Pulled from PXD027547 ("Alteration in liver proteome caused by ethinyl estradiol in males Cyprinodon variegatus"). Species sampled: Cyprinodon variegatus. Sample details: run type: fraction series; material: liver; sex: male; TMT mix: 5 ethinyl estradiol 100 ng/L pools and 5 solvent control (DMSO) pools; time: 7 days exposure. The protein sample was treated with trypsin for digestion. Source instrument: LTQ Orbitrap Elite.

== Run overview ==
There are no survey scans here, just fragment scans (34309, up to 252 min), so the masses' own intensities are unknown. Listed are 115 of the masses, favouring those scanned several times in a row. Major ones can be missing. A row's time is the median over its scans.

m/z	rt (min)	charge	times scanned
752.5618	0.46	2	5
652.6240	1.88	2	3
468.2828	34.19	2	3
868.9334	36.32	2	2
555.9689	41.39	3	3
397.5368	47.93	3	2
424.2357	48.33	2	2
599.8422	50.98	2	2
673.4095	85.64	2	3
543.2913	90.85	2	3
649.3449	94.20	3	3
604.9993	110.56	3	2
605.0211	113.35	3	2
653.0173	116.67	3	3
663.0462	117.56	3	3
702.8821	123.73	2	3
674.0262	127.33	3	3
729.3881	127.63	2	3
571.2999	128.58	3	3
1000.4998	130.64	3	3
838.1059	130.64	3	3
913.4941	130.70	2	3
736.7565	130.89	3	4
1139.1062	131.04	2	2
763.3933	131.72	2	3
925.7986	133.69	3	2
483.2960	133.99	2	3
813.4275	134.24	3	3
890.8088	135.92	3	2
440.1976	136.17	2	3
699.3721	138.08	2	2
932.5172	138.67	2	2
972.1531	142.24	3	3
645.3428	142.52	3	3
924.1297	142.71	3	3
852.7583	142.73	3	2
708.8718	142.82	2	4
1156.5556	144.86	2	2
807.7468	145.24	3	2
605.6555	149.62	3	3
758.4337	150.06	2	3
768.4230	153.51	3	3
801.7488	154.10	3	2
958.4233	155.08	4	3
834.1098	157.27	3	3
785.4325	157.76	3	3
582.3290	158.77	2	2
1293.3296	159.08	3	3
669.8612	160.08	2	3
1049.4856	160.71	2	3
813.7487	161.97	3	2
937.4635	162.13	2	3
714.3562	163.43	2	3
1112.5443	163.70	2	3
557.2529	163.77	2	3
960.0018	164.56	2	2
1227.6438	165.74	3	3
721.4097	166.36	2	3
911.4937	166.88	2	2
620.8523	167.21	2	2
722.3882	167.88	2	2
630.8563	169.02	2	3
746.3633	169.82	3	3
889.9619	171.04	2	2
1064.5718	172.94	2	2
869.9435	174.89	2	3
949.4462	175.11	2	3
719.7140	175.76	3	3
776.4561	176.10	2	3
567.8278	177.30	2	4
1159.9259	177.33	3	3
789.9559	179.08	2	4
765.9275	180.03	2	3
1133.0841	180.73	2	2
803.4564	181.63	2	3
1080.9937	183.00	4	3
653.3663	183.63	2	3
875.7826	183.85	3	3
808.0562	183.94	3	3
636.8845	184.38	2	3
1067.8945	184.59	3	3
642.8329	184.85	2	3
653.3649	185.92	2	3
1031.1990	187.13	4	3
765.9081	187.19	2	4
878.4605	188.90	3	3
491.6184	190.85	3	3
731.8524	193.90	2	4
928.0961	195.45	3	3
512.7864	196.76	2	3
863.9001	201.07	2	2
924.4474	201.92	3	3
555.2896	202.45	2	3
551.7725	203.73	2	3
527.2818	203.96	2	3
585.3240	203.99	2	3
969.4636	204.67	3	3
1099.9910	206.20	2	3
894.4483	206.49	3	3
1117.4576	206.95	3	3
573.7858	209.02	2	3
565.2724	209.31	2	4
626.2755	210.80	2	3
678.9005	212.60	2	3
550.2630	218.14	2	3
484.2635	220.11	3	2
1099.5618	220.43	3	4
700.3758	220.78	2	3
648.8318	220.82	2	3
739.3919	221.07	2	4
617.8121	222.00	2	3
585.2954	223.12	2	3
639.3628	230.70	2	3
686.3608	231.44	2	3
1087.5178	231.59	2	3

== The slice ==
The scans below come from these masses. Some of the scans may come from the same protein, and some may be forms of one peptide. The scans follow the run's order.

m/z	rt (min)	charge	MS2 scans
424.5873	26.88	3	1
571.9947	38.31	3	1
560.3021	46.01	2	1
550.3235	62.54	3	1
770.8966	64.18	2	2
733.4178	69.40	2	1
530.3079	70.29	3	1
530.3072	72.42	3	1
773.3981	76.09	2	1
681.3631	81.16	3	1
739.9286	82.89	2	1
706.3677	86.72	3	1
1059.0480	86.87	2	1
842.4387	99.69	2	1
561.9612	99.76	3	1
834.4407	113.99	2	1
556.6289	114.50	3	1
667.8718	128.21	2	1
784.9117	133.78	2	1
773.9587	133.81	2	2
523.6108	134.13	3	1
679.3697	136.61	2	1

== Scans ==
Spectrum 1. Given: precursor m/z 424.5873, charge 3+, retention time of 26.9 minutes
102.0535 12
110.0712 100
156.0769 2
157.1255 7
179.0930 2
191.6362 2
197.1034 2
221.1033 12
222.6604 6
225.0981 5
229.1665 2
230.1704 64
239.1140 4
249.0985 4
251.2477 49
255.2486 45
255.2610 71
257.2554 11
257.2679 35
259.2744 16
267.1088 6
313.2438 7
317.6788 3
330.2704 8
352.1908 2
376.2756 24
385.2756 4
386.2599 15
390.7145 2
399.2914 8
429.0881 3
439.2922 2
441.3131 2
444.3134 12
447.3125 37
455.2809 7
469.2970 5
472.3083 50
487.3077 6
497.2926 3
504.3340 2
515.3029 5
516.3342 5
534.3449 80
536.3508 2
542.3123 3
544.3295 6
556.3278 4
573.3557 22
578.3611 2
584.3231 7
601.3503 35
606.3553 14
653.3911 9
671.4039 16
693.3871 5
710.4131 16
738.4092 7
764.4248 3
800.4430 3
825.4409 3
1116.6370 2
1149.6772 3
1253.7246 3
Interpreted peaks:
102.0535  imm. E
110.0712  imm. H
197.1034  HS-CO internal
225.0981  HS internal
230.1704  cleaved tag
239.1140  EH-CO internal
249.0985  EH-H2O internal
267.1088  EH internal
376.2756  y1+
444.3134  a2+
447.3125  y2+
455.2809  b2-NH3+
469.2970  K[+229.1629]E-H2O internal
472.3083  b2+
487.3077  K[+229.1629]E internal
516.3342  y3-H2O+
534.3449  y3+
573.3557  a3+
584.3231  b3-NH3+
601.3503  b3+
653.3911  y4-H2O+
671.4039  y4+
710.4131  a4+
738.4092  b4+
800.4430  y5+
825.4409  b5+
Assignment: NK[+229.1629]EHSAK[+229.1629] (99%)
From: D-dopachrome decarboxylase (A0A3Q2CSB7)

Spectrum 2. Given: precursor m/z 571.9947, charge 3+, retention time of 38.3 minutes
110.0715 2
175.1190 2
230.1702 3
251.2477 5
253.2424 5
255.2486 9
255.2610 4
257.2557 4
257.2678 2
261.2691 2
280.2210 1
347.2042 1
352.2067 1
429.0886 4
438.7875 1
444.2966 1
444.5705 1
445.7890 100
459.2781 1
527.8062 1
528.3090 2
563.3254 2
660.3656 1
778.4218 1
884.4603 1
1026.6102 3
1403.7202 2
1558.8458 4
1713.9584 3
Interpreted peaks:
110.0715  imm. H
175.1190  y1+
230.1702  cleaved tag
347.2042  y3+
459.2781  b4++
527.8062  b5++
563.3254  b6++
660.3656  y6+
884.4603  y8+
1713.9584  precursor+
Assignment: [+229.1629]-K[+229.1629]NESHAIETAR (90%)
From: UBC core domain-containing protein (A0A3Q2CA52)

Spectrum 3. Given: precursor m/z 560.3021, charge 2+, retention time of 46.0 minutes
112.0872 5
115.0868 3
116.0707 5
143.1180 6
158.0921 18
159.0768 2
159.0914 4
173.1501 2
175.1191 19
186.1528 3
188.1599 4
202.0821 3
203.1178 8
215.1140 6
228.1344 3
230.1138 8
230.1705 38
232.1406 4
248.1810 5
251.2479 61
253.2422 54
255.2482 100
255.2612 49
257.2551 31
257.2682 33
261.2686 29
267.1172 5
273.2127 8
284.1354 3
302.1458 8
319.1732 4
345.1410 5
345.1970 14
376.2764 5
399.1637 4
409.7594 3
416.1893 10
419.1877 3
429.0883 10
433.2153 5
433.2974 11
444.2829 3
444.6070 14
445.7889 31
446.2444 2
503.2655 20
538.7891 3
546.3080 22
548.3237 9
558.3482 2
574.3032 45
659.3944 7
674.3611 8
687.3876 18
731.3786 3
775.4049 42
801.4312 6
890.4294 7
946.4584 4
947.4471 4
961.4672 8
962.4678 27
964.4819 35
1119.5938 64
Interpreted peaks:
112.0872  imm. R-NH3
158.0921  y1-NH3+
175.1191  y1+
215.1140  y2-NH3+
230.1138  TGA internal
230.1705  cleaved tag
232.1406  y2+
302.1458  y3-NH3+
319.1732  y3+
345.1970  b1+
416.1893  y4-NH3+
433.2153  y4+
446.2444  b2+
503.2655  b3+
546.3080  a4+
574.3032  b4+
659.3944  a5+
674.3611  y7+
687.3876  b5+
775.4049  y8+
801.4312  b6+
1119.5938  precursor+
Assignment: [+229.1629]-DTGALNSGR (99%)
From: Dolichyl-diphosphooligosaccharide--protein glycosyltransferase subunit 1 (A0A3Q2GGC5)

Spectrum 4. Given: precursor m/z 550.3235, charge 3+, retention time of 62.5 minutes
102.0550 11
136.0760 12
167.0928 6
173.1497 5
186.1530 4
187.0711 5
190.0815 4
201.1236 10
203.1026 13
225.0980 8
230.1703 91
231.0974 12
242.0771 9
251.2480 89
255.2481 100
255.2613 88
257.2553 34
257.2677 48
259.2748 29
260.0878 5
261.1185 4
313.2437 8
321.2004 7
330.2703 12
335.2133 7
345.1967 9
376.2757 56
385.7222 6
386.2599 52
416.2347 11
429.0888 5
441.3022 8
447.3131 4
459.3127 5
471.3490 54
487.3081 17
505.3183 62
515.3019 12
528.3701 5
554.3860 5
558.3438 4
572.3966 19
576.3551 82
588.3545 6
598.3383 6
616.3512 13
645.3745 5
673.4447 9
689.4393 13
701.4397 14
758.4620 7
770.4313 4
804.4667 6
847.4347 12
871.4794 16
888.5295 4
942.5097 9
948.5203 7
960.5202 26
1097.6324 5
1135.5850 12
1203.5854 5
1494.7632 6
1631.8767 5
Interpreted peaks:
102.0550  imm. E
230.1703  cleaved tag
242.0771  GSD-H2O internal
260.0878  GSD internal
376.2757  y1+
471.3490  b2+
487.3081  y2-H2O+
505.3183  y2+
554.3860  b3-H2O+
558.3438  y3-H2O+
572.3966  b3+
576.3551  y3+
588.3545  K[+229.1629]TE internal
645.3745  K[+229.1629]TEG internal
673.4447  a4+
689.4393  y4+
701.4397  b4+
758.4620  b5+
804.4667  y5+
942.5097  b7-H2O+
948.5203  y7+
960.5202  b7+
Assignment: LK[+229.1629]TEGSDLAEK[+229.1629] (99%)
From: Dolichyl-diphosphooligosaccharide--protein glycosyltransferase subunit 1 (A0A3Q2GGC5)

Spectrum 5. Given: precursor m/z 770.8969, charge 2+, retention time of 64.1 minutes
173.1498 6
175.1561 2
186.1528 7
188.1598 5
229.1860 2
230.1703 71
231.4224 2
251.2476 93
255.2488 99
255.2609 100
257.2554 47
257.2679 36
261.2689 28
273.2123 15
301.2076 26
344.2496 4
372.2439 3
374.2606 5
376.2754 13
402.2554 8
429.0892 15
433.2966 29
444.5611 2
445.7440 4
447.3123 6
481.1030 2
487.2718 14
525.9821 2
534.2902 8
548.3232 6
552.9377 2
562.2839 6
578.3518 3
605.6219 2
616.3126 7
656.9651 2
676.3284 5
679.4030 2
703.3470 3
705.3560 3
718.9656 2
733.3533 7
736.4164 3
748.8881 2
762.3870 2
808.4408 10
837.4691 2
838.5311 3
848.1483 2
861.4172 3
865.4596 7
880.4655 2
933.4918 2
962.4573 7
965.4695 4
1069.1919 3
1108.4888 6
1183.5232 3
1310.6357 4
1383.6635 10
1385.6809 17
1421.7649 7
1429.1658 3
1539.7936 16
Interpreted peaks:
230.1703  cleaved tag
273.2123  a1+
301.2076  b1+
374.2606  a2+
376.2754  y1+
402.2554  b2+
433.2966  y2+
534.2902  a3+
548.3232  y3+
562.2839  b3+
676.3284  b4+
705.3560  a5+
733.3533  b5+
762.3870  precursor-NH3++
808.4408  y5+
865.4596  y6+
1108.4888  b8+
Assignment: [+229.1629]-ATC[+57.0215]NGPYDGK[+229.1629] (99%)
From: Glyoxalase domain-containing protein 4 (A0A3Q2G1X4)

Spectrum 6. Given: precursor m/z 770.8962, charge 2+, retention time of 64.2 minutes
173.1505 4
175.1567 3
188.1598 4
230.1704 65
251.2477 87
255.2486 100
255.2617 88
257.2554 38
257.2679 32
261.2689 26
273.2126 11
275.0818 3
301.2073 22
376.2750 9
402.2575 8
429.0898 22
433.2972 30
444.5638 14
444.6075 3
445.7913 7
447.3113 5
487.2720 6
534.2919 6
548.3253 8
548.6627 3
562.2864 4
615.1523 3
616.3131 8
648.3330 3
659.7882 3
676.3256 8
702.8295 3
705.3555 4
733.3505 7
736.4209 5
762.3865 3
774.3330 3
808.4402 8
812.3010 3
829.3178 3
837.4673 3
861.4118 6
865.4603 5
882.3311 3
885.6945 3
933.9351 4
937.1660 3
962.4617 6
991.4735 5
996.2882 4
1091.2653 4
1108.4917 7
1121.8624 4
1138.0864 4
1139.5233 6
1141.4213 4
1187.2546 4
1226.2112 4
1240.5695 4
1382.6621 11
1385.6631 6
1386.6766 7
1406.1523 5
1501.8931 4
The same precursor as scan 5 and at about the same time. Recurring here: that scan's b4+, b5+, b8+, y1+, y2+, y3+, y5+ and y6+.
Interpreted peaks:
230.1704  cleaved tag
273.2126  a1+
301.2073  b1+
376.2750  y1+
402.2575  b2+
433.2972  y2+
534.2919  a3+
548.3253  y3+
562.2864  b3+
648.3330  a4+
676.3256  b4+
705.3555  a5+
733.3505  b5+
762.3865  precursor-NH3++
808.4402  y5+
865.4603  y6+
1108.4917  b8+
1139.5233  y8+
Assignment: [+229.1629]-ATC[+57.0215]NGPYDGK[+229.1629] (99%)
From: Glyoxalase domain-containing protein 4 (A0A3Q2G1X4)

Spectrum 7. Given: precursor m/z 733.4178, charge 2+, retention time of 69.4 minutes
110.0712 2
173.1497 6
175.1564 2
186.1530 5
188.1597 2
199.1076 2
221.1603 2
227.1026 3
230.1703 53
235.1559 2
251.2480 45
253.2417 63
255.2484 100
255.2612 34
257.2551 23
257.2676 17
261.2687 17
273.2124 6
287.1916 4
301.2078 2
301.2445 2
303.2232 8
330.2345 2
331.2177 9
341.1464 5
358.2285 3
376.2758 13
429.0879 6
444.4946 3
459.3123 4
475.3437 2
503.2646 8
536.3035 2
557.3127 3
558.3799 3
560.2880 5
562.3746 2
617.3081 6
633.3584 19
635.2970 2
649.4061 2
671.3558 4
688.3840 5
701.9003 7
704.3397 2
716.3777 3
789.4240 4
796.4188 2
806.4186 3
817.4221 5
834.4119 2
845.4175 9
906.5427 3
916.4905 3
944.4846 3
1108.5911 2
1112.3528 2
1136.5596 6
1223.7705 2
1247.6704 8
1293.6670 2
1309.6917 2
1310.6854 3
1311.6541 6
Interpreted peaks:
230.1703  cleaved tag
330.2345  a1+
358.2285  b1+
376.2758  y1+
475.3437  y2+
560.2880  b3+
562.3746  y3+
649.4061  y4+
704.3397  b5+
789.4240  a6+
817.4221  b6+
906.5427  y7+
1108.5911  y9+
Assignment: [+229.1629]-QSDSGISSVK[+229.1629] (90%)
From: Dolichyl-diphosphooligosaccharide--protein glycosyltransferase subunit 1 (A0A3Q2GGC5)
Likely also present: [+229.1629]-TPENYPC[+57.0215]K[+229.1629] (2+), giving y2+ 536.3035, b3+ 557.3127, y3+ 633.3584, b4+ 671.3558, y4+ 796.4188, b5+ 834.4119, y7+ 1136.5596

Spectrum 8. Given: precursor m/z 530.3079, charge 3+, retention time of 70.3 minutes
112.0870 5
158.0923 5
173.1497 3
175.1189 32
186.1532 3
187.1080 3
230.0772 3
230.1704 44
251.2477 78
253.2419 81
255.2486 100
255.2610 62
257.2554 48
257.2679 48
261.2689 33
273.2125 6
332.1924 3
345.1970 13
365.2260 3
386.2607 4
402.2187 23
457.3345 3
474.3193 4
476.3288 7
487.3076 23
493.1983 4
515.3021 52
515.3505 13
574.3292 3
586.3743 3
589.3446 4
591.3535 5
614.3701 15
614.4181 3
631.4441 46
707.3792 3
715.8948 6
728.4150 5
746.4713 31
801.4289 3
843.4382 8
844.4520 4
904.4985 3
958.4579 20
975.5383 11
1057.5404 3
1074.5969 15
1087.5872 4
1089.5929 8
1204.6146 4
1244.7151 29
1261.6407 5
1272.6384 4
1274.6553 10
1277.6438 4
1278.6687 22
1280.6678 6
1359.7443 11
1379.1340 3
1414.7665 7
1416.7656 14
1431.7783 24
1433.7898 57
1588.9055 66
Interpreted peaks:
112.0870  imm. R-NH3
158.0923  y1-NH3+
175.1189  y1+
230.1704  cleaved tag
345.1970  b1+
365.2260  y4-NH3++
402.2187  b2+
487.3076  a3+
515.3021  b3+
515.3505  y2-NH3+
586.3743  a4+
614.3701  b4+
614.4181  y3-NH3+
631.4441  y3+
728.4150  b5+
746.4713  y4+
843.4382  b6+
958.4579  b7+
975.5383  y6+
1057.5404  b8+
1244.7151  y9+
1588.9055  precursor+
Assignment: [+229.1629]-DGLVNDDVK[+229.1629]R (99%)
From: Dolichyl-diphosphooligosaccharide--protein glycosyltransferase subunit 1 (A0A3Q2GGC5)

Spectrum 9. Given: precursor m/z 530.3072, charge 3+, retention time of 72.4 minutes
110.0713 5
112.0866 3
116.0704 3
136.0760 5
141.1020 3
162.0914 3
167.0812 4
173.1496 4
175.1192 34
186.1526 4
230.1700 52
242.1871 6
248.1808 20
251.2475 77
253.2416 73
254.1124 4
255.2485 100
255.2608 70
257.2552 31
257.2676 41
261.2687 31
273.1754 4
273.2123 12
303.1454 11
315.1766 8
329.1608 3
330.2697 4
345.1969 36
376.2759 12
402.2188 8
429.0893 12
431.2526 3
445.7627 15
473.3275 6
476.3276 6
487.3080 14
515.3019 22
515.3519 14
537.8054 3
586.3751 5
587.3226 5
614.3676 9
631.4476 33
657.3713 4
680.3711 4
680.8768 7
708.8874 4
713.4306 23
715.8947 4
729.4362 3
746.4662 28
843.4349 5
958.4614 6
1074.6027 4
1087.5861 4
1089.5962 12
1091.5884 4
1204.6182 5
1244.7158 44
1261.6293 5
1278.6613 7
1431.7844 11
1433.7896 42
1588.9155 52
The same precursor as scan 8, but 2 min later. Shared peaks include scan 8's b3+, b4+, b6+, b7+, y1+, y3+, y4+ and y9+.
Interpreted peaks:
112.0866  imm. R-NH3
175.1192  y1+
230.1700  cleaved tag
345.1969  b1+
402.2188  b2+
431.2526  y5++
487.3080  a3+
515.3019  b3+
515.3519  y2-NH3+
537.8054  y7++
586.3751  a4+
614.3676  b4+
631.4476  y3+
729.4362  y4-NH3+
746.4662  y4+
843.4349  b6+
958.4614  b7+
1074.6027  y7+
1244.7158  y9+
Assignment: [+229.1629]-DGLVNDDVK[+229.1629]R (99%)
From: Dolichyl-diphosphooligosaccharide--protein glycosyltransferase subunit 1 (A0A3Q2GGC5)

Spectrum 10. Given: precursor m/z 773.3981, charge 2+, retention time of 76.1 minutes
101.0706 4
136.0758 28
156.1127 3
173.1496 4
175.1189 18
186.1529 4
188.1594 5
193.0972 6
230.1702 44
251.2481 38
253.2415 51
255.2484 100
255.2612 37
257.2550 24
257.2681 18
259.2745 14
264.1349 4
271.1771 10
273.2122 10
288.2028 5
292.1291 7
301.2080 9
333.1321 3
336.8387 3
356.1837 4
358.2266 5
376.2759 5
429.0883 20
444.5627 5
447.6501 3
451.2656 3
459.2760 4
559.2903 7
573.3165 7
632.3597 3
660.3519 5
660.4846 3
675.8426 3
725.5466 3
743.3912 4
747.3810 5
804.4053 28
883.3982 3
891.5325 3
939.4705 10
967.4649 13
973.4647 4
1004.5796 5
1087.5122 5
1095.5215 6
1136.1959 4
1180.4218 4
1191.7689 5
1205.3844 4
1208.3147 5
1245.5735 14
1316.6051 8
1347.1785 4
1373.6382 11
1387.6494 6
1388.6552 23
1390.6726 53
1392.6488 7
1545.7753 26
Interpreted peaks:
101.0706  imm. Q
136.0758  imm. Y
175.1189  y1+
230.1702  cleaved tag
271.1771  y2-NH3+
273.2122  a1+
288.2028  y2+
301.2080  b1+
358.2266  b2+
451.2656  y3+
459.2760  b3+
573.3165  b5+
660.3519  b6+
747.3810  b7+
804.4053  b8+
939.4705  a9+
967.4649  b9+
973.4647  y8+
1087.5122  y10+
1095.5215  b10+
1245.5735  y12+
1545.7753  precursor+
Assignment: [+229.1629]-AGTGGSSGYQYLR (99%)
From: Tryptophan 2,3-dioxygenase (TDO2, A0A3Q2FGT9)

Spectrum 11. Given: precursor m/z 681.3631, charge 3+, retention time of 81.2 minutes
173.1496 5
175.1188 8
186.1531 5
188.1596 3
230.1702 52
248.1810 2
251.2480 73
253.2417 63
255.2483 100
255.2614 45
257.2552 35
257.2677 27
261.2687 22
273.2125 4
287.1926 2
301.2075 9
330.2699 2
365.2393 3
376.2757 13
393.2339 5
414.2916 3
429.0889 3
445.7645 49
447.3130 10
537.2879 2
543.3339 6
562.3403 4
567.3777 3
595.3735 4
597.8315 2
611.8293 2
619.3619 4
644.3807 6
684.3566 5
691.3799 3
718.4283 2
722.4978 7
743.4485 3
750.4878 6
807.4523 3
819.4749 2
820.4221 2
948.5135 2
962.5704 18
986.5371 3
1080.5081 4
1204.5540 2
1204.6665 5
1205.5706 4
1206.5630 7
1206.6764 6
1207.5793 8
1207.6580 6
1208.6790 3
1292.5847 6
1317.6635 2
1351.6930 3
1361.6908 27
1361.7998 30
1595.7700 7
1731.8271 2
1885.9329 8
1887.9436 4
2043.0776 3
Interpreted peaks:
230.1702  cleaved tag
365.2393  a1+
376.2757  y1+
393.2339  b1+
447.3130  y2+
562.3403  y3+
611.8293  b6++
691.3799  y4+
722.4978  a2+
750.4878  b2+
820.4221  y5+
962.5704  b4+
1080.5081  y7+
1292.5847  y9+
1351.6930  b7+
1595.7700  b9+
Assignment: [+229.1629]-YK[+229.1629]PDMEEEDAK[+229.1629] (90%)
From: Proteasome subunit beta (A0A3Q2G528)

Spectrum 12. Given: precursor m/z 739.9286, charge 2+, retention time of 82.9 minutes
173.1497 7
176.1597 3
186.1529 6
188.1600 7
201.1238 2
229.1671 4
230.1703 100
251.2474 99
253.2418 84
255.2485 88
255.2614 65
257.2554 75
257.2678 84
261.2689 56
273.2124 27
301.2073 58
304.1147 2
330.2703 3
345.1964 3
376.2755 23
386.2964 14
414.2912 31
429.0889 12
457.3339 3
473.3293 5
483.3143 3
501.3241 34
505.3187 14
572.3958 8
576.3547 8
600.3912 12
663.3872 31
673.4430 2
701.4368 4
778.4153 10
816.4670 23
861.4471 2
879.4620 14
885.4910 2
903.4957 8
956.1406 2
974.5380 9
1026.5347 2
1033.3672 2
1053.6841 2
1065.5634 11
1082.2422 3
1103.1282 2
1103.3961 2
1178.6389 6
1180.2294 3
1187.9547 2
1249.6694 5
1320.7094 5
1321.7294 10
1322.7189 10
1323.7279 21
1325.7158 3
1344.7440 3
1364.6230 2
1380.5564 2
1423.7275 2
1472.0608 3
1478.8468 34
Interpreted peaks:
230.1703  cleaved tag
273.2124  a1+
301.2073  b1+
304.1147  TDS internal
376.2755  y1+
386.2964  a2+
414.2912  b2+
473.3293  a3+
483.3143  b3-H2O+
501.3241  b3+
505.3187  y2+
572.3958  a4+
576.3547  y3+
600.3912  b4+
663.3872  y4+
673.4430  a5+
701.4368  b5+
778.4153  y5+
816.4670  b6+
861.4471  y6-H2O+
879.4620  y6+
885.4910  b7-H2O+
903.4957  b7+
974.5380  b8+
1065.5634  y8+
1178.6389  y9+
1478.8468  precursor+
Assignment: [+229.1629]-AISVTDSAEK[+229.1629] (99%)
From: D-dopachrome decarboxylase (A0A3Q2CSB7)

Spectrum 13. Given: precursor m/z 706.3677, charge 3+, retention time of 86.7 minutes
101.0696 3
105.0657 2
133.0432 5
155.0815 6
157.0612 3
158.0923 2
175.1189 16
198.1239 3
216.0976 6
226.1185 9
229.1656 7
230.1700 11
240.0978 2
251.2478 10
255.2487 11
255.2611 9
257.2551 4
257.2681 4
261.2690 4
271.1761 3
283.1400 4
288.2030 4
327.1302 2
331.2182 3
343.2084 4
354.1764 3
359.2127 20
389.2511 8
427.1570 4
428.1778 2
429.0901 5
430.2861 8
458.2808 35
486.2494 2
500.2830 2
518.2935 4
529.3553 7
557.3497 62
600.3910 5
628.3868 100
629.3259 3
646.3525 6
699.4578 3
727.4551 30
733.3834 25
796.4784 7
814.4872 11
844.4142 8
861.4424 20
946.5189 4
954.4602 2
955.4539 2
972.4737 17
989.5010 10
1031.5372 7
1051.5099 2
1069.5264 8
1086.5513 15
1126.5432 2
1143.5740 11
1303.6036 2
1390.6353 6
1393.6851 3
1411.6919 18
Interpreted peaks:
101.0696  imm. Q
133.0432  imm. C(cam)
155.0815  GP internal
158.0923  y1-NH3+
175.1189  y1+
198.1239  PQ-CO internal
216.0976  QS internal
226.1185  PQ internal
230.1700  cleaved tag
271.1761  y2-NH3+
283.1400  GPQ internal
288.2030  y2+
331.2182  a1+
354.1764  PQQ internal
359.2127  b1+
389.2511  y3+
430.2861  a2+
458.2808  b2+
486.2494  y8-H2O++
500.2830  y4-H2O+
518.2935  y4+
529.3553  a3+
557.3497  b3+
600.3910  a4+
628.3868  b4+
629.3259  y5-NH3+
646.3525  y5+
699.4578  a5+
727.4551  b5+
733.3834  y6+
796.4784  b6-H2O+
814.4872  b6+
844.4142  y7-NH3+
861.4424  y7+
972.4737  y8-NH3+
989.5010  y8+
1031.5372  b8+
1069.5264  y9-NH3+
1086.5513  y9+
1126.5432  y10-NH3+
1143.5740  y10+
1303.6036  y11+
1390.6353  y12+
Assignment: [+229.1629]-EVVAVSC[+57.0215]GPQQSQETIR (99%)
From: Electron transfer flavoprotein subunit beta (A0A3Q2DAM2)

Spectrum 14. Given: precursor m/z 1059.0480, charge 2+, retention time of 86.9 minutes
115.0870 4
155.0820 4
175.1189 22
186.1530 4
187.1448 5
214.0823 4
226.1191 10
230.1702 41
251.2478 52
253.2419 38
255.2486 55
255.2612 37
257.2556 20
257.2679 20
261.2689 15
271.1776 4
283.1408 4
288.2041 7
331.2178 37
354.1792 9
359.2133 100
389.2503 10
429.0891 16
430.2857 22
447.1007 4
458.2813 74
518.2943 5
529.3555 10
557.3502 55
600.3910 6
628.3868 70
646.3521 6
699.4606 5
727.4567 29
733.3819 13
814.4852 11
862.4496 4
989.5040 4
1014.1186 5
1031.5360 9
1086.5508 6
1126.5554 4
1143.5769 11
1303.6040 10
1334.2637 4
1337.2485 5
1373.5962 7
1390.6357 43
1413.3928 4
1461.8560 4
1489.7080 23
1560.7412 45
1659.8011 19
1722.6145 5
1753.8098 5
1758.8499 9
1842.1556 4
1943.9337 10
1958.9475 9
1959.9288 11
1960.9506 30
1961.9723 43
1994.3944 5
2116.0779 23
The same neutral mass as scan 13, in a different charge state and at about the same time. Shared peaks include scan 13's y4+, y5+, y6+, y8+, y9+, y10+, y11+ and y12+.
Interpreted peaks:
155.0820  GP internal
175.1189  y1+
226.1191  PQ internal
230.1702  cleaved tag
271.1776  y2-NH3+
283.1408  GPQ internal
288.2041  y2+
331.2178  a1+
354.1792  PQQ internal
359.2133  b1+
389.2503  y3+
430.2857  a2+
458.2813  b2+
518.2943  y4+
529.3555  a3+
557.3502  b3+
600.3910  a4+
628.3868  b4+
646.3521  y5+
699.4606  a5+
727.4567  b5+
733.3819  y6+
814.4852  b6+
989.5040  y8+
1031.5360  b8+
1086.5508  y9+
1126.5554  y10-NH3+
1143.5769  y10+
1303.6040  y11+
1390.6357  y12+
1489.7080  y13+
1560.7412  y14+
1659.8011  y15+
Assignment: [+229.1629]-EVVAVSC[+57.0215]GPQQSQETIR (99%)
From: Electron transfer flavoprotein subunit beta (A0A3Q2DAM2)

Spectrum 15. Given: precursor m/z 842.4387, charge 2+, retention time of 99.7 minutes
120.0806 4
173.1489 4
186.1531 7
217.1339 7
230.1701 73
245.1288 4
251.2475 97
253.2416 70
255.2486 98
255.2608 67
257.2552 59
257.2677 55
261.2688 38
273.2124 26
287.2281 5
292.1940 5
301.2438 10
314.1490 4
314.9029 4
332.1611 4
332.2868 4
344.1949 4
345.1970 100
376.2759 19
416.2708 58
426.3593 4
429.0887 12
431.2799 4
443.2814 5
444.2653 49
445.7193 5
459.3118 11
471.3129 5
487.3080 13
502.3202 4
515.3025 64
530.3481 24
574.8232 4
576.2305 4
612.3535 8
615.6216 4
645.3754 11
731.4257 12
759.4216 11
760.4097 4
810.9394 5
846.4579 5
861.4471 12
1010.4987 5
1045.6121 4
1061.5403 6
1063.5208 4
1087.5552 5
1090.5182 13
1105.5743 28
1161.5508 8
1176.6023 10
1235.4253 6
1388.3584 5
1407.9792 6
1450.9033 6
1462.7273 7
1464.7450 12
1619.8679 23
Interpreted peaks:
120.0806  imm. F
230.1701  cleaved tag
314.1490  PFS-H2O internal
332.1611  PFS internal
345.1970  b1+
376.2759  y1+
416.2708  a2+
444.2653  b2+
459.3118  y2-CH4SO+
487.3080  a3+
515.3025  b3+
530.3481  y3-CH4SO+
576.2305  PFSED internal
612.3535  b4+
645.3754  y4-CH4SO+
731.4257  a5+
759.4216  b5+
846.4579  b6+
861.4471  y6-CH4SO+
1090.5182  b8+
1105.5743  y8-CH4SO+
1161.5508  b9+
1176.6023  y9-CH4SO+
Assignment: [+229.1629]-DVAPFSEDAM[+15.9949]K[+229.1629] (99%)
From: Dolichyl-diphosphooligosaccharide--protein glycosyltransferase subunit 1 (A0A3Q2GGC5)

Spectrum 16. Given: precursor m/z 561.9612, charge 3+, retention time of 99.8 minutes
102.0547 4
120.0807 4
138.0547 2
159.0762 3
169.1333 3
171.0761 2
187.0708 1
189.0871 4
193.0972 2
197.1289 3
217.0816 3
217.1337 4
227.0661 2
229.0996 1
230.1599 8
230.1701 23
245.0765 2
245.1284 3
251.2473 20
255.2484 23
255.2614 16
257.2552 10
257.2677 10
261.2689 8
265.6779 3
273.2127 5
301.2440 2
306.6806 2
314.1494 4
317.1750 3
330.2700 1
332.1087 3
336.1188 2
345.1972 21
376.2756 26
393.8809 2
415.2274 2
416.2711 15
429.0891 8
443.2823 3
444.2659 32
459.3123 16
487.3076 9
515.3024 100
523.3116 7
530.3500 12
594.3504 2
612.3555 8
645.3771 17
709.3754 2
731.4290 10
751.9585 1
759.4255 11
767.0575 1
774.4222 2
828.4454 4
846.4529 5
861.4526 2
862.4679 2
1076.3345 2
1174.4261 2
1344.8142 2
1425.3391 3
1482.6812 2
The same neutral mass as scan 15, in a different charge state and at about the same time. Recurring here: that scan's b1+, b2+, b3+, b4+, b5+, b6+ and y1+.
Interpreted peaks:
102.0547  imm. E
120.0807  imm. F
159.0762  DA-CO internal
187.0708  DA internal
189.0871  SE-CO internal
217.0816  SE internal
217.1337  PF-CO internal
227.0661  ED-H2O internal
230.1701  cleaved tag
245.0765  ED internal
245.1284  PF internal
332.1087  SED internal
345.1972  b1+
376.2756  y1+
416.2711  a2+
444.2659  b2+
459.3123  y2-CH4SO+
487.3076  a3+
515.3024  b3+
523.3116  y2+
530.3500  y3-CH4SO+
594.3504  y3+
612.3555  b4+
645.3771  y4-CH4SO+
709.3754  y4+
731.4290  a5+
759.4255  b5+
774.4222  y5-CH4SO+
828.4454  b6-H2O+
846.4529  b6+
861.4526  y6-CH4SO+
Assignment: [+229.1629]-DVAPFSEDAM[+15.9949]K[+229.1629] (99%)
From: Dolichyl-diphosphooligosaccharide--protein glycosyltransferase subunit 1 (A0A3Q2GGC5)

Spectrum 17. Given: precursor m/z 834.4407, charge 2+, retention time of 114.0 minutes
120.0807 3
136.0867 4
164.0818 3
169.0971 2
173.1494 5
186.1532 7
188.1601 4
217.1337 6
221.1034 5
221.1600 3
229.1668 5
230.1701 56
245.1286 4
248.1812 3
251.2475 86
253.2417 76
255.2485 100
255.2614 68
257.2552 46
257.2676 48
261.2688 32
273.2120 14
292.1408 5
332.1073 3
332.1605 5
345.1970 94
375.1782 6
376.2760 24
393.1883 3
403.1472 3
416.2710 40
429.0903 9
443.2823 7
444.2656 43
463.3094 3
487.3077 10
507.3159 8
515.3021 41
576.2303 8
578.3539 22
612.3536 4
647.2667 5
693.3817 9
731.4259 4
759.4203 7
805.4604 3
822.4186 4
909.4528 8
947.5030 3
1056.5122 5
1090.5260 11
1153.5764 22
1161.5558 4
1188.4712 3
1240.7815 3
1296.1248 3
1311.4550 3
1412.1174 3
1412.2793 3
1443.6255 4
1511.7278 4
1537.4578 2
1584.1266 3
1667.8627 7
Compared with scan 16, the neutral mass is about 15.99 Da lighter. The peaks in common include scan 16's b1+, b2+, b3+, b4+, b5+ and y1+. Moved by the same mass: that scan's y2+ to 507.3159, y3+ to 578.3539, y4+ to 693.3817.
Interpreted peaks:
120.0807  imm. F
230.1701  cleaved tag
332.1073  SED internal
332.1605  PFS internal
345.1970  b1+
376.2760  y1+
403.1472  SEDA internal
416.2710  a2+
444.2656  b2+
487.3077  a3+
507.3159  y2+
515.3021  b3+
576.2303  PFSED internal
578.3539  y3+
612.3536  b4+
647.2667  PFSEDA internal
693.3817  y4+
731.4259  a5+
759.4203  b5+
822.4186  y5+
909.4528  y6+
1056.5122  y7+
1090.5260  b8+
1153.5764  y8+
1161.5558  b9+
1667.8627  precursor+
Assignment: [+229.1629]-DVAPFSEDAMK[+229.1629] (99%)
From: Dolichyl-diphosphooligosaccharide--protein glycosyltransferase subunit 1 (A0A3Q2GGC5)

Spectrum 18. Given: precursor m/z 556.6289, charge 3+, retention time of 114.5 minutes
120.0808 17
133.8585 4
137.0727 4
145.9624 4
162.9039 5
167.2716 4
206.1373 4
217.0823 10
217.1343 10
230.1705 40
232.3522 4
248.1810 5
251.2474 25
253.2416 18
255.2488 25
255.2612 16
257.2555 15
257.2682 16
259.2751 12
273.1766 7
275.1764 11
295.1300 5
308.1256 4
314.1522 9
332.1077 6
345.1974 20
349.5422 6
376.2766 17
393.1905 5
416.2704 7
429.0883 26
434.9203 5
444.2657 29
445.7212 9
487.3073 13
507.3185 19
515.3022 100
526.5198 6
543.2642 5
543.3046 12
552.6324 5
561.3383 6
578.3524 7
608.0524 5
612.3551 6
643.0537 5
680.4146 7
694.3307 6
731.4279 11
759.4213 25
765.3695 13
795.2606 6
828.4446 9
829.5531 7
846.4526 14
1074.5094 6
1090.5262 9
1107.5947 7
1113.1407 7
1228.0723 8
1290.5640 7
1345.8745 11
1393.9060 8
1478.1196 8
Same neutral mass as scan 17, in a different charge state. The peaks in common include scan 17's b2+, b3+, b4+, b5+, b8+, y1+, y2+ and y3+.
Interpreted peaks:
120.0808  imm. F
230.1705  cleaved tag
332.1077  SED internal
345.1974  b1+
376.2766  y1+
416.2704  a2+
444.2657  b2+
487.3073  a3+
507.3185  y2+
515.3022  b3+
578.3524  y3+
612.3551  b4+
731.4279  a5+
759.4213  b5+
828.4446  b6-H2O+
846.4526  b6+
1090.5262  b8+
Assignment: [+229.1629]-DVAPFSEDAMK[+229.1629] (99%)
From: Dolichyl-diphosphooligosaccharide--protein glycosyltransferase subunit 1 (A0A3Q2GGC5)

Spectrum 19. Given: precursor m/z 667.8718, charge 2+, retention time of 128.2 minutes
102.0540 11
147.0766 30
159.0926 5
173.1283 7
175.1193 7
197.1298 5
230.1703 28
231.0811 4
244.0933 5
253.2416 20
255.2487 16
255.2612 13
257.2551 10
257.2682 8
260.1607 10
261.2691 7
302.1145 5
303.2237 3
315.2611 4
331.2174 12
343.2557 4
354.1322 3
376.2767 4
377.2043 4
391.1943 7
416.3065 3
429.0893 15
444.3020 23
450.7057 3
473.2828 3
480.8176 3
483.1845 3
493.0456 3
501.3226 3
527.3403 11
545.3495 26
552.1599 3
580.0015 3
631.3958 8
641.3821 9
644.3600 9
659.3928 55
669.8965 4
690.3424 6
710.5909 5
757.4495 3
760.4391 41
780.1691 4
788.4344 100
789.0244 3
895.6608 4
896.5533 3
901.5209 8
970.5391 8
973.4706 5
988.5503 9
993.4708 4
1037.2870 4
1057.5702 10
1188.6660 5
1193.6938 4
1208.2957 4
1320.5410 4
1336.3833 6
Interpreted peaks:
102.0540  imm. E
147.0766  y1+
230.1703  cleaved tag
244.0933  NE internal
260.1607  y2+
303.2237  a1+
331.2174  b1+
416.3065  a2+
444.3020  b2+
527.3403  b3-H2O+
545.3495  b3+
631.3958  a4+
641.3821  b4-H2O+
659.3928  b4+
760.4391  a5+
788.4344  b5+
901.5209  b6+
970.5391  b7-H2O+
988.5503  b7+
1057.5702  b8-H2O+
1188.6660  b9+
Assignment: [+229.1629]-TLTNEISSLQ (99%)
From: Dolichyl-diphosphooligosaccharide--protein glycosyltransferase subunit 1 (A0A3Q2GGC5)

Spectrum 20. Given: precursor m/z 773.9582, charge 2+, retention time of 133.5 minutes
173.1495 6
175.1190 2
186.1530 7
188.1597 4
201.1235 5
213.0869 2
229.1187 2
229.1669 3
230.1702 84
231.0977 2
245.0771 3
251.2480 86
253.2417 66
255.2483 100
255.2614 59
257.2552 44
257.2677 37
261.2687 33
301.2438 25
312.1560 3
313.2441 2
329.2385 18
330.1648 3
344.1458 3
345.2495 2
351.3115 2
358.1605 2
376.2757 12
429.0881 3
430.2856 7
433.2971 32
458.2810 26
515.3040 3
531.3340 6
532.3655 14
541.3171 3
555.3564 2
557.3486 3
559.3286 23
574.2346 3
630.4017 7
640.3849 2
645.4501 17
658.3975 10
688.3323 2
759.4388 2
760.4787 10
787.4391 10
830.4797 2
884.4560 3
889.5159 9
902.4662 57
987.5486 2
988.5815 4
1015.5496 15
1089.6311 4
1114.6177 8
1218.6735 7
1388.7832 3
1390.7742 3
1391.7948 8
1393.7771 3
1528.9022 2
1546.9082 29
Interpreted peaks:
230.1702  cleaved tag
301.2438  a1+
312.1560  ETV-H2O internal
329.2385  b1+
330.1648  ETV internal
344.1458  VED internal
358.1605  EDL internal
376.2757  y1+
430.2856  a2+
433.2971  y2+
458.2810  b2+
531.3340  a3+
532.3655  y3+
541.3171  b3-H2O+
559.3286  b3+
630.4017  a4+
640.3849  b4-H2O+
645.4501  y4+
658.3975  b4+
760.4787  y5+
787.4391  b5+
884.4560  b6-H2O+
889.5159  y6+
902.4662  b6+
987.5486  a7+
988.5815  y7+
1015.5496  b7+
1089.6311  y8+
1114.6177  b8+
1218.6735  y9+
1546.9082  precursor+
Assignment: [+229.1629]-VETVEDLVGK[+229.1629] (99%)
From: Electron transfer flavoprotein subunit beta (A0A3Q2DAM2)

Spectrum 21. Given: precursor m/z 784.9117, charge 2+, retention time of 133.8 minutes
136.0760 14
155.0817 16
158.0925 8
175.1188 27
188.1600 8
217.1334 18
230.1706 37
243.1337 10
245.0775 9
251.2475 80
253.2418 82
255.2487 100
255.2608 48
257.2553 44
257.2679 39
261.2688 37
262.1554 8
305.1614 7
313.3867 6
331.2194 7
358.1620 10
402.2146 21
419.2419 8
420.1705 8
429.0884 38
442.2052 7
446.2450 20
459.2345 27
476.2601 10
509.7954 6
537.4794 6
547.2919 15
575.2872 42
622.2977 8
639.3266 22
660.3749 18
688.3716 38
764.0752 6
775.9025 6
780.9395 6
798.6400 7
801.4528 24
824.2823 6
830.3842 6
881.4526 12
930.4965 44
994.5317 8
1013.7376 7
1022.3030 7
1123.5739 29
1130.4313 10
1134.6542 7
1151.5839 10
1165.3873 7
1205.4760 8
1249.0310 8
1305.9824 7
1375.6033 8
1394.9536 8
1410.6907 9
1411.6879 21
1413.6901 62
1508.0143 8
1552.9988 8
Interpreted peaks:
136.0760  imm. Y
158.0925  y1-NH3+
175.1188  y1+
230.1706  cleaved tag
305.1614  y2-NH3+
331.2194  b1+
358.1620  DEI internal
402.2146  y3-NH3+
419.2419  y3+
446.2450  b2+
459.2345  y4-NH3+
476.2601  y4+
547.2919  a3+
575.2872  b3+
622.2977  y5-NH3+
639.3266  y5+
660.3749  a4+
688.3716  b4+
775.9025  precursor-H2O++
801.4528  b5+
881.4526  y7+
930.4965  b6+
994.5317  y8+
1123.5739  y9+
Assignment: [+229.1629]-TDEIIEYGPFR (99%)
From: Dolichyl-diphosphooligosaccharide--protein glycosyltransferase subunit 1 (A0A3Q2GGC5)

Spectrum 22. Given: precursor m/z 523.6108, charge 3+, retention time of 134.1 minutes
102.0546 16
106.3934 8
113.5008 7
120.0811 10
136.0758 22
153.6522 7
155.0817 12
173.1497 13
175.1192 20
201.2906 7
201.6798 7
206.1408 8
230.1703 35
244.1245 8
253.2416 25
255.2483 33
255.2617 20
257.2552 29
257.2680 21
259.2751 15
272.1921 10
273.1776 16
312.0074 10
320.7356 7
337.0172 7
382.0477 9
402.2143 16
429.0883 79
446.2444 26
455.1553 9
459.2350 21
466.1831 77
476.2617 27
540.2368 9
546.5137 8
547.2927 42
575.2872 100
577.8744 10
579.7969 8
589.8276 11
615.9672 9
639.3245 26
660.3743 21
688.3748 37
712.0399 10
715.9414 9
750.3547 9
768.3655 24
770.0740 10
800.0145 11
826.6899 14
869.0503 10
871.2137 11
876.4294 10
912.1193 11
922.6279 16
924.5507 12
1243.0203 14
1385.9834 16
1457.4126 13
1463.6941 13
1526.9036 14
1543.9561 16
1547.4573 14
The same neutral mass as scan 21, in a different charge state and at about the same time. Shared peaks include scan 21's b2+, b3+, b4+, y1+, y4+ and y5+.
Interpreted peaks:
102.0546  imm. E
120.0811  imm. F
136.0758  imm. Y
175.1192  y1+
230.1703  cleaved tag
402.2143  y3-NH3+
446.2444  b2+
459.2350  y4-NH3+
476.2617  y4+
547.2927  a3+
575.2872  b3+
639.3245  y5+
660.3743  a4+
688.3748  b4+
750.3547  y6-H2O+
768.3655  y6+
Assignment: [+229.1629]-TDEIIEYGPFR (99%)
From: Dolichyl-diphosphooligosaccharide--protein glycosyltransferase subunit 1 (A0A3Q2GGC5)

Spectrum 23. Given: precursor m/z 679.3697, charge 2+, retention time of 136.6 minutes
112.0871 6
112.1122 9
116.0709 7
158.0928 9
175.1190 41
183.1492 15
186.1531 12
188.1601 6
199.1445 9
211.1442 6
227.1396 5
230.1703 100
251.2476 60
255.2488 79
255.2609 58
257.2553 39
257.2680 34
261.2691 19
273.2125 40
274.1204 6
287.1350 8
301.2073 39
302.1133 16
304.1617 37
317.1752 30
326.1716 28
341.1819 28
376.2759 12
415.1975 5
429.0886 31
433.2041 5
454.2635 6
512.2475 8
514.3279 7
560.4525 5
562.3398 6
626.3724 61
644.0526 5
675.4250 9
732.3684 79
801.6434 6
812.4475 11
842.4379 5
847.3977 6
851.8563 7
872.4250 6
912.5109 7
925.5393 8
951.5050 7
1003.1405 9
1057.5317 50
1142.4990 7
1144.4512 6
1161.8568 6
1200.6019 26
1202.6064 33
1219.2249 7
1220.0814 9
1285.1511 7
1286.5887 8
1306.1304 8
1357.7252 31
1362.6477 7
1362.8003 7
Interpreted peaks:
112.0871  imm. R-NH3
158.0928  y1-NH3+
175.1190  y1+
230.1703  cleaved tag
273.2125  a1+
287.1350  y2-NH3+
301.2073  b1+
304.1617  y2+
326.1716  PID internal
415.1975  y3-H2O+
433.2041  y3+
512.2475  PIDW internal
626.3724  b4+
732.3684  y5+
812.4475  b5+
847.3977  y6+
925.5393  b6+
1057.5317  y8+
1357.7252  precursor+
Assignment: [+229.1629]-APIDWLEER (99%)
From: Alpha-1,3/1,6-mannosyltransferase ALG2 (A0A3Q2CQ57)

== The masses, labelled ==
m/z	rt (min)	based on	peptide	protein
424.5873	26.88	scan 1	NK[+229.1629]EHSAK[+229.1629]	D-dopachrome decarboxylase (A0A3Q2CSB7)
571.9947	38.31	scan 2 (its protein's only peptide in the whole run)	[+229.1629]-K[+229.1629]NESHAIETAR	UBC core domain-containing protein (A0A3Q2CA52) (rests on one peptide)
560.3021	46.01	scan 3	[+229.1629]-DTGALNSGR	Dolichyl-diphosphooligosaccharide--protein glycosyltransferase subunit 1 (A0A3Q2GGC5)
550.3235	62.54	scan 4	LK[+229.1629]TEGSDLAEK[+229.1629]	Dolichyl-diphosphooligosaccharide--protein glycosyltransferase subunit 1 (A0A3Q2GGC5)
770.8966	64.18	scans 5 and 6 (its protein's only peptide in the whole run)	[+229.1629]-ATC[+57.0215]NGPYDGK[+229.1629]	Glyoxalase domain-containing protein 4 (A0A3Q2G1X4) (rests on one peptide)
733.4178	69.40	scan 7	[+229.1629]-QSDSGISSVK[+229.1629]	Dolichyl-diphosphooligosaccharide--protein glycosyltransferase subunit 1 (A0A3Q2GGC5)
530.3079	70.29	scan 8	[+229.1629]-DGLVNDDVK[+229.1629]R	Dolichyl-diphosphooligosaccharide--protein glycosyltransferase subunit 1 (A0A3Q2GGC5)
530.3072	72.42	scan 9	[+229.1629]-DGLVNDDVK[+229.1629]R	Dolichyl-diphosphooligosaccharide--protein glycosyltransferase subunit 1 (A0A3Q2GGC5)
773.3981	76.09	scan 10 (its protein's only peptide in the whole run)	[+229.1629]-AGTGGSSGYQYLR	TDO2 (rests on one peptide)
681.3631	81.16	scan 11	[+229.1629]-YK[+229.1629]PDMEEEDAK[+229.1629]	Proteasome subunit beta (A0A3Q2G528)
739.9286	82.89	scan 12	[+229.1629]-AISVTDSAEK[+229.1629]	D-dopachrome decarboxylase (A0A3Q2CSB7)
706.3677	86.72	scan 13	[+229.1629]-EVVAVSC[+57.0215]GPQQSQETIR	Electron transfer flavoprotein subunit beta (A0A3Q2DAM2)
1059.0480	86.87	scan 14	[+229.1629]-EVVAVSC[+57.0215]GPQQSQETIR	Electron transfer flavoprotein subunit beta (A0A3Q2DAM2)
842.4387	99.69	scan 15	[+229.1629]-DVAPFSEDAM[+15.9949]K[+229.1629]	Dolichyl-diphosphooligosaccharide--protein glycosyltransferase subunit 1 (A0A3Q2GGC5)
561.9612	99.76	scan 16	[+229.1629]-DVAPFSEDAM[+15.9949]K[+229.1629]	Dolichyl-diphosphooligosaccharide--protein glycosyltransferase subunit 1 (A0A3Q2GGC5)
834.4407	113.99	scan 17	[+229.1629]-DVAPFSEDAMK[+229.1629]	Dolichyl-diphosphooligosaccharide--protein glycosyltransferase subunit 1 (A0A3Q2GGC5)
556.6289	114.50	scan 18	[+229.1629]-DVAPFSEDAMK[+229.1629]	Dolichyl-diphosphooligosaccharide--protein glycosyltransferase subunit 1 (A0A3Q2GGC5)
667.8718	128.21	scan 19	[+229.1629]-TLTNEISSLQ	Dolichyl-diphosphooligosaccharide--protein glycosyltransferase subunit 1 (A0A3Q2GGC5)
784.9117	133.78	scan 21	[+229.1629]-TDEIIEYGPFR	Dolichyl-diphosphooligosaccharide--protein glycosyltransferase subunit 1 (A0A3Q2GGC5)
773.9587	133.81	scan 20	[+229.1629]-VETVEDLVGK[+229.1629]	Electron transfer flavoprotein subunit beta (A0A3Q2DAM2)
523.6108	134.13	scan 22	[+229.1629]-TDEIIEYGPFR	Dolichyl-diphosphooligosaccharide--protein glycosyltransferase subunit 1 (A0A3Q2GGC5)
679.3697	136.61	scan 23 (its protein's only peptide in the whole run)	[+229.1629]-APIDWLEER	Alpha-1,3/1,6-mannosyltransferase ALG2 (A0A3Q2CQ57) (rests on one peptide)

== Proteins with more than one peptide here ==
- Scans 1 and 12: 2 peptides of D-dopachrome decarboxylase (A0A3Q2CSB7). These scans cover residues 64-80 of its 118 residues.
- Scans 3, 4, 7, 8, 9, 15, 16, 17, 18, 19, 21 and 22: 7 peptides of Dolichyl-diphosphooligosaccharide--protein glycosyltransferase subunit 1 (A0A3Q2GGC5). These scans cover residues 25-34, 187-208, 262-271, 501-509, 518-527 and 530-540 of its 600 residues.
- Scans 13, 14 and 20: 2 peptides of Electron transfer flavoprotein subunit beta (A0A3Q2DAM2). These scans cover residues 59-75 and 238-247 of its 254 residues.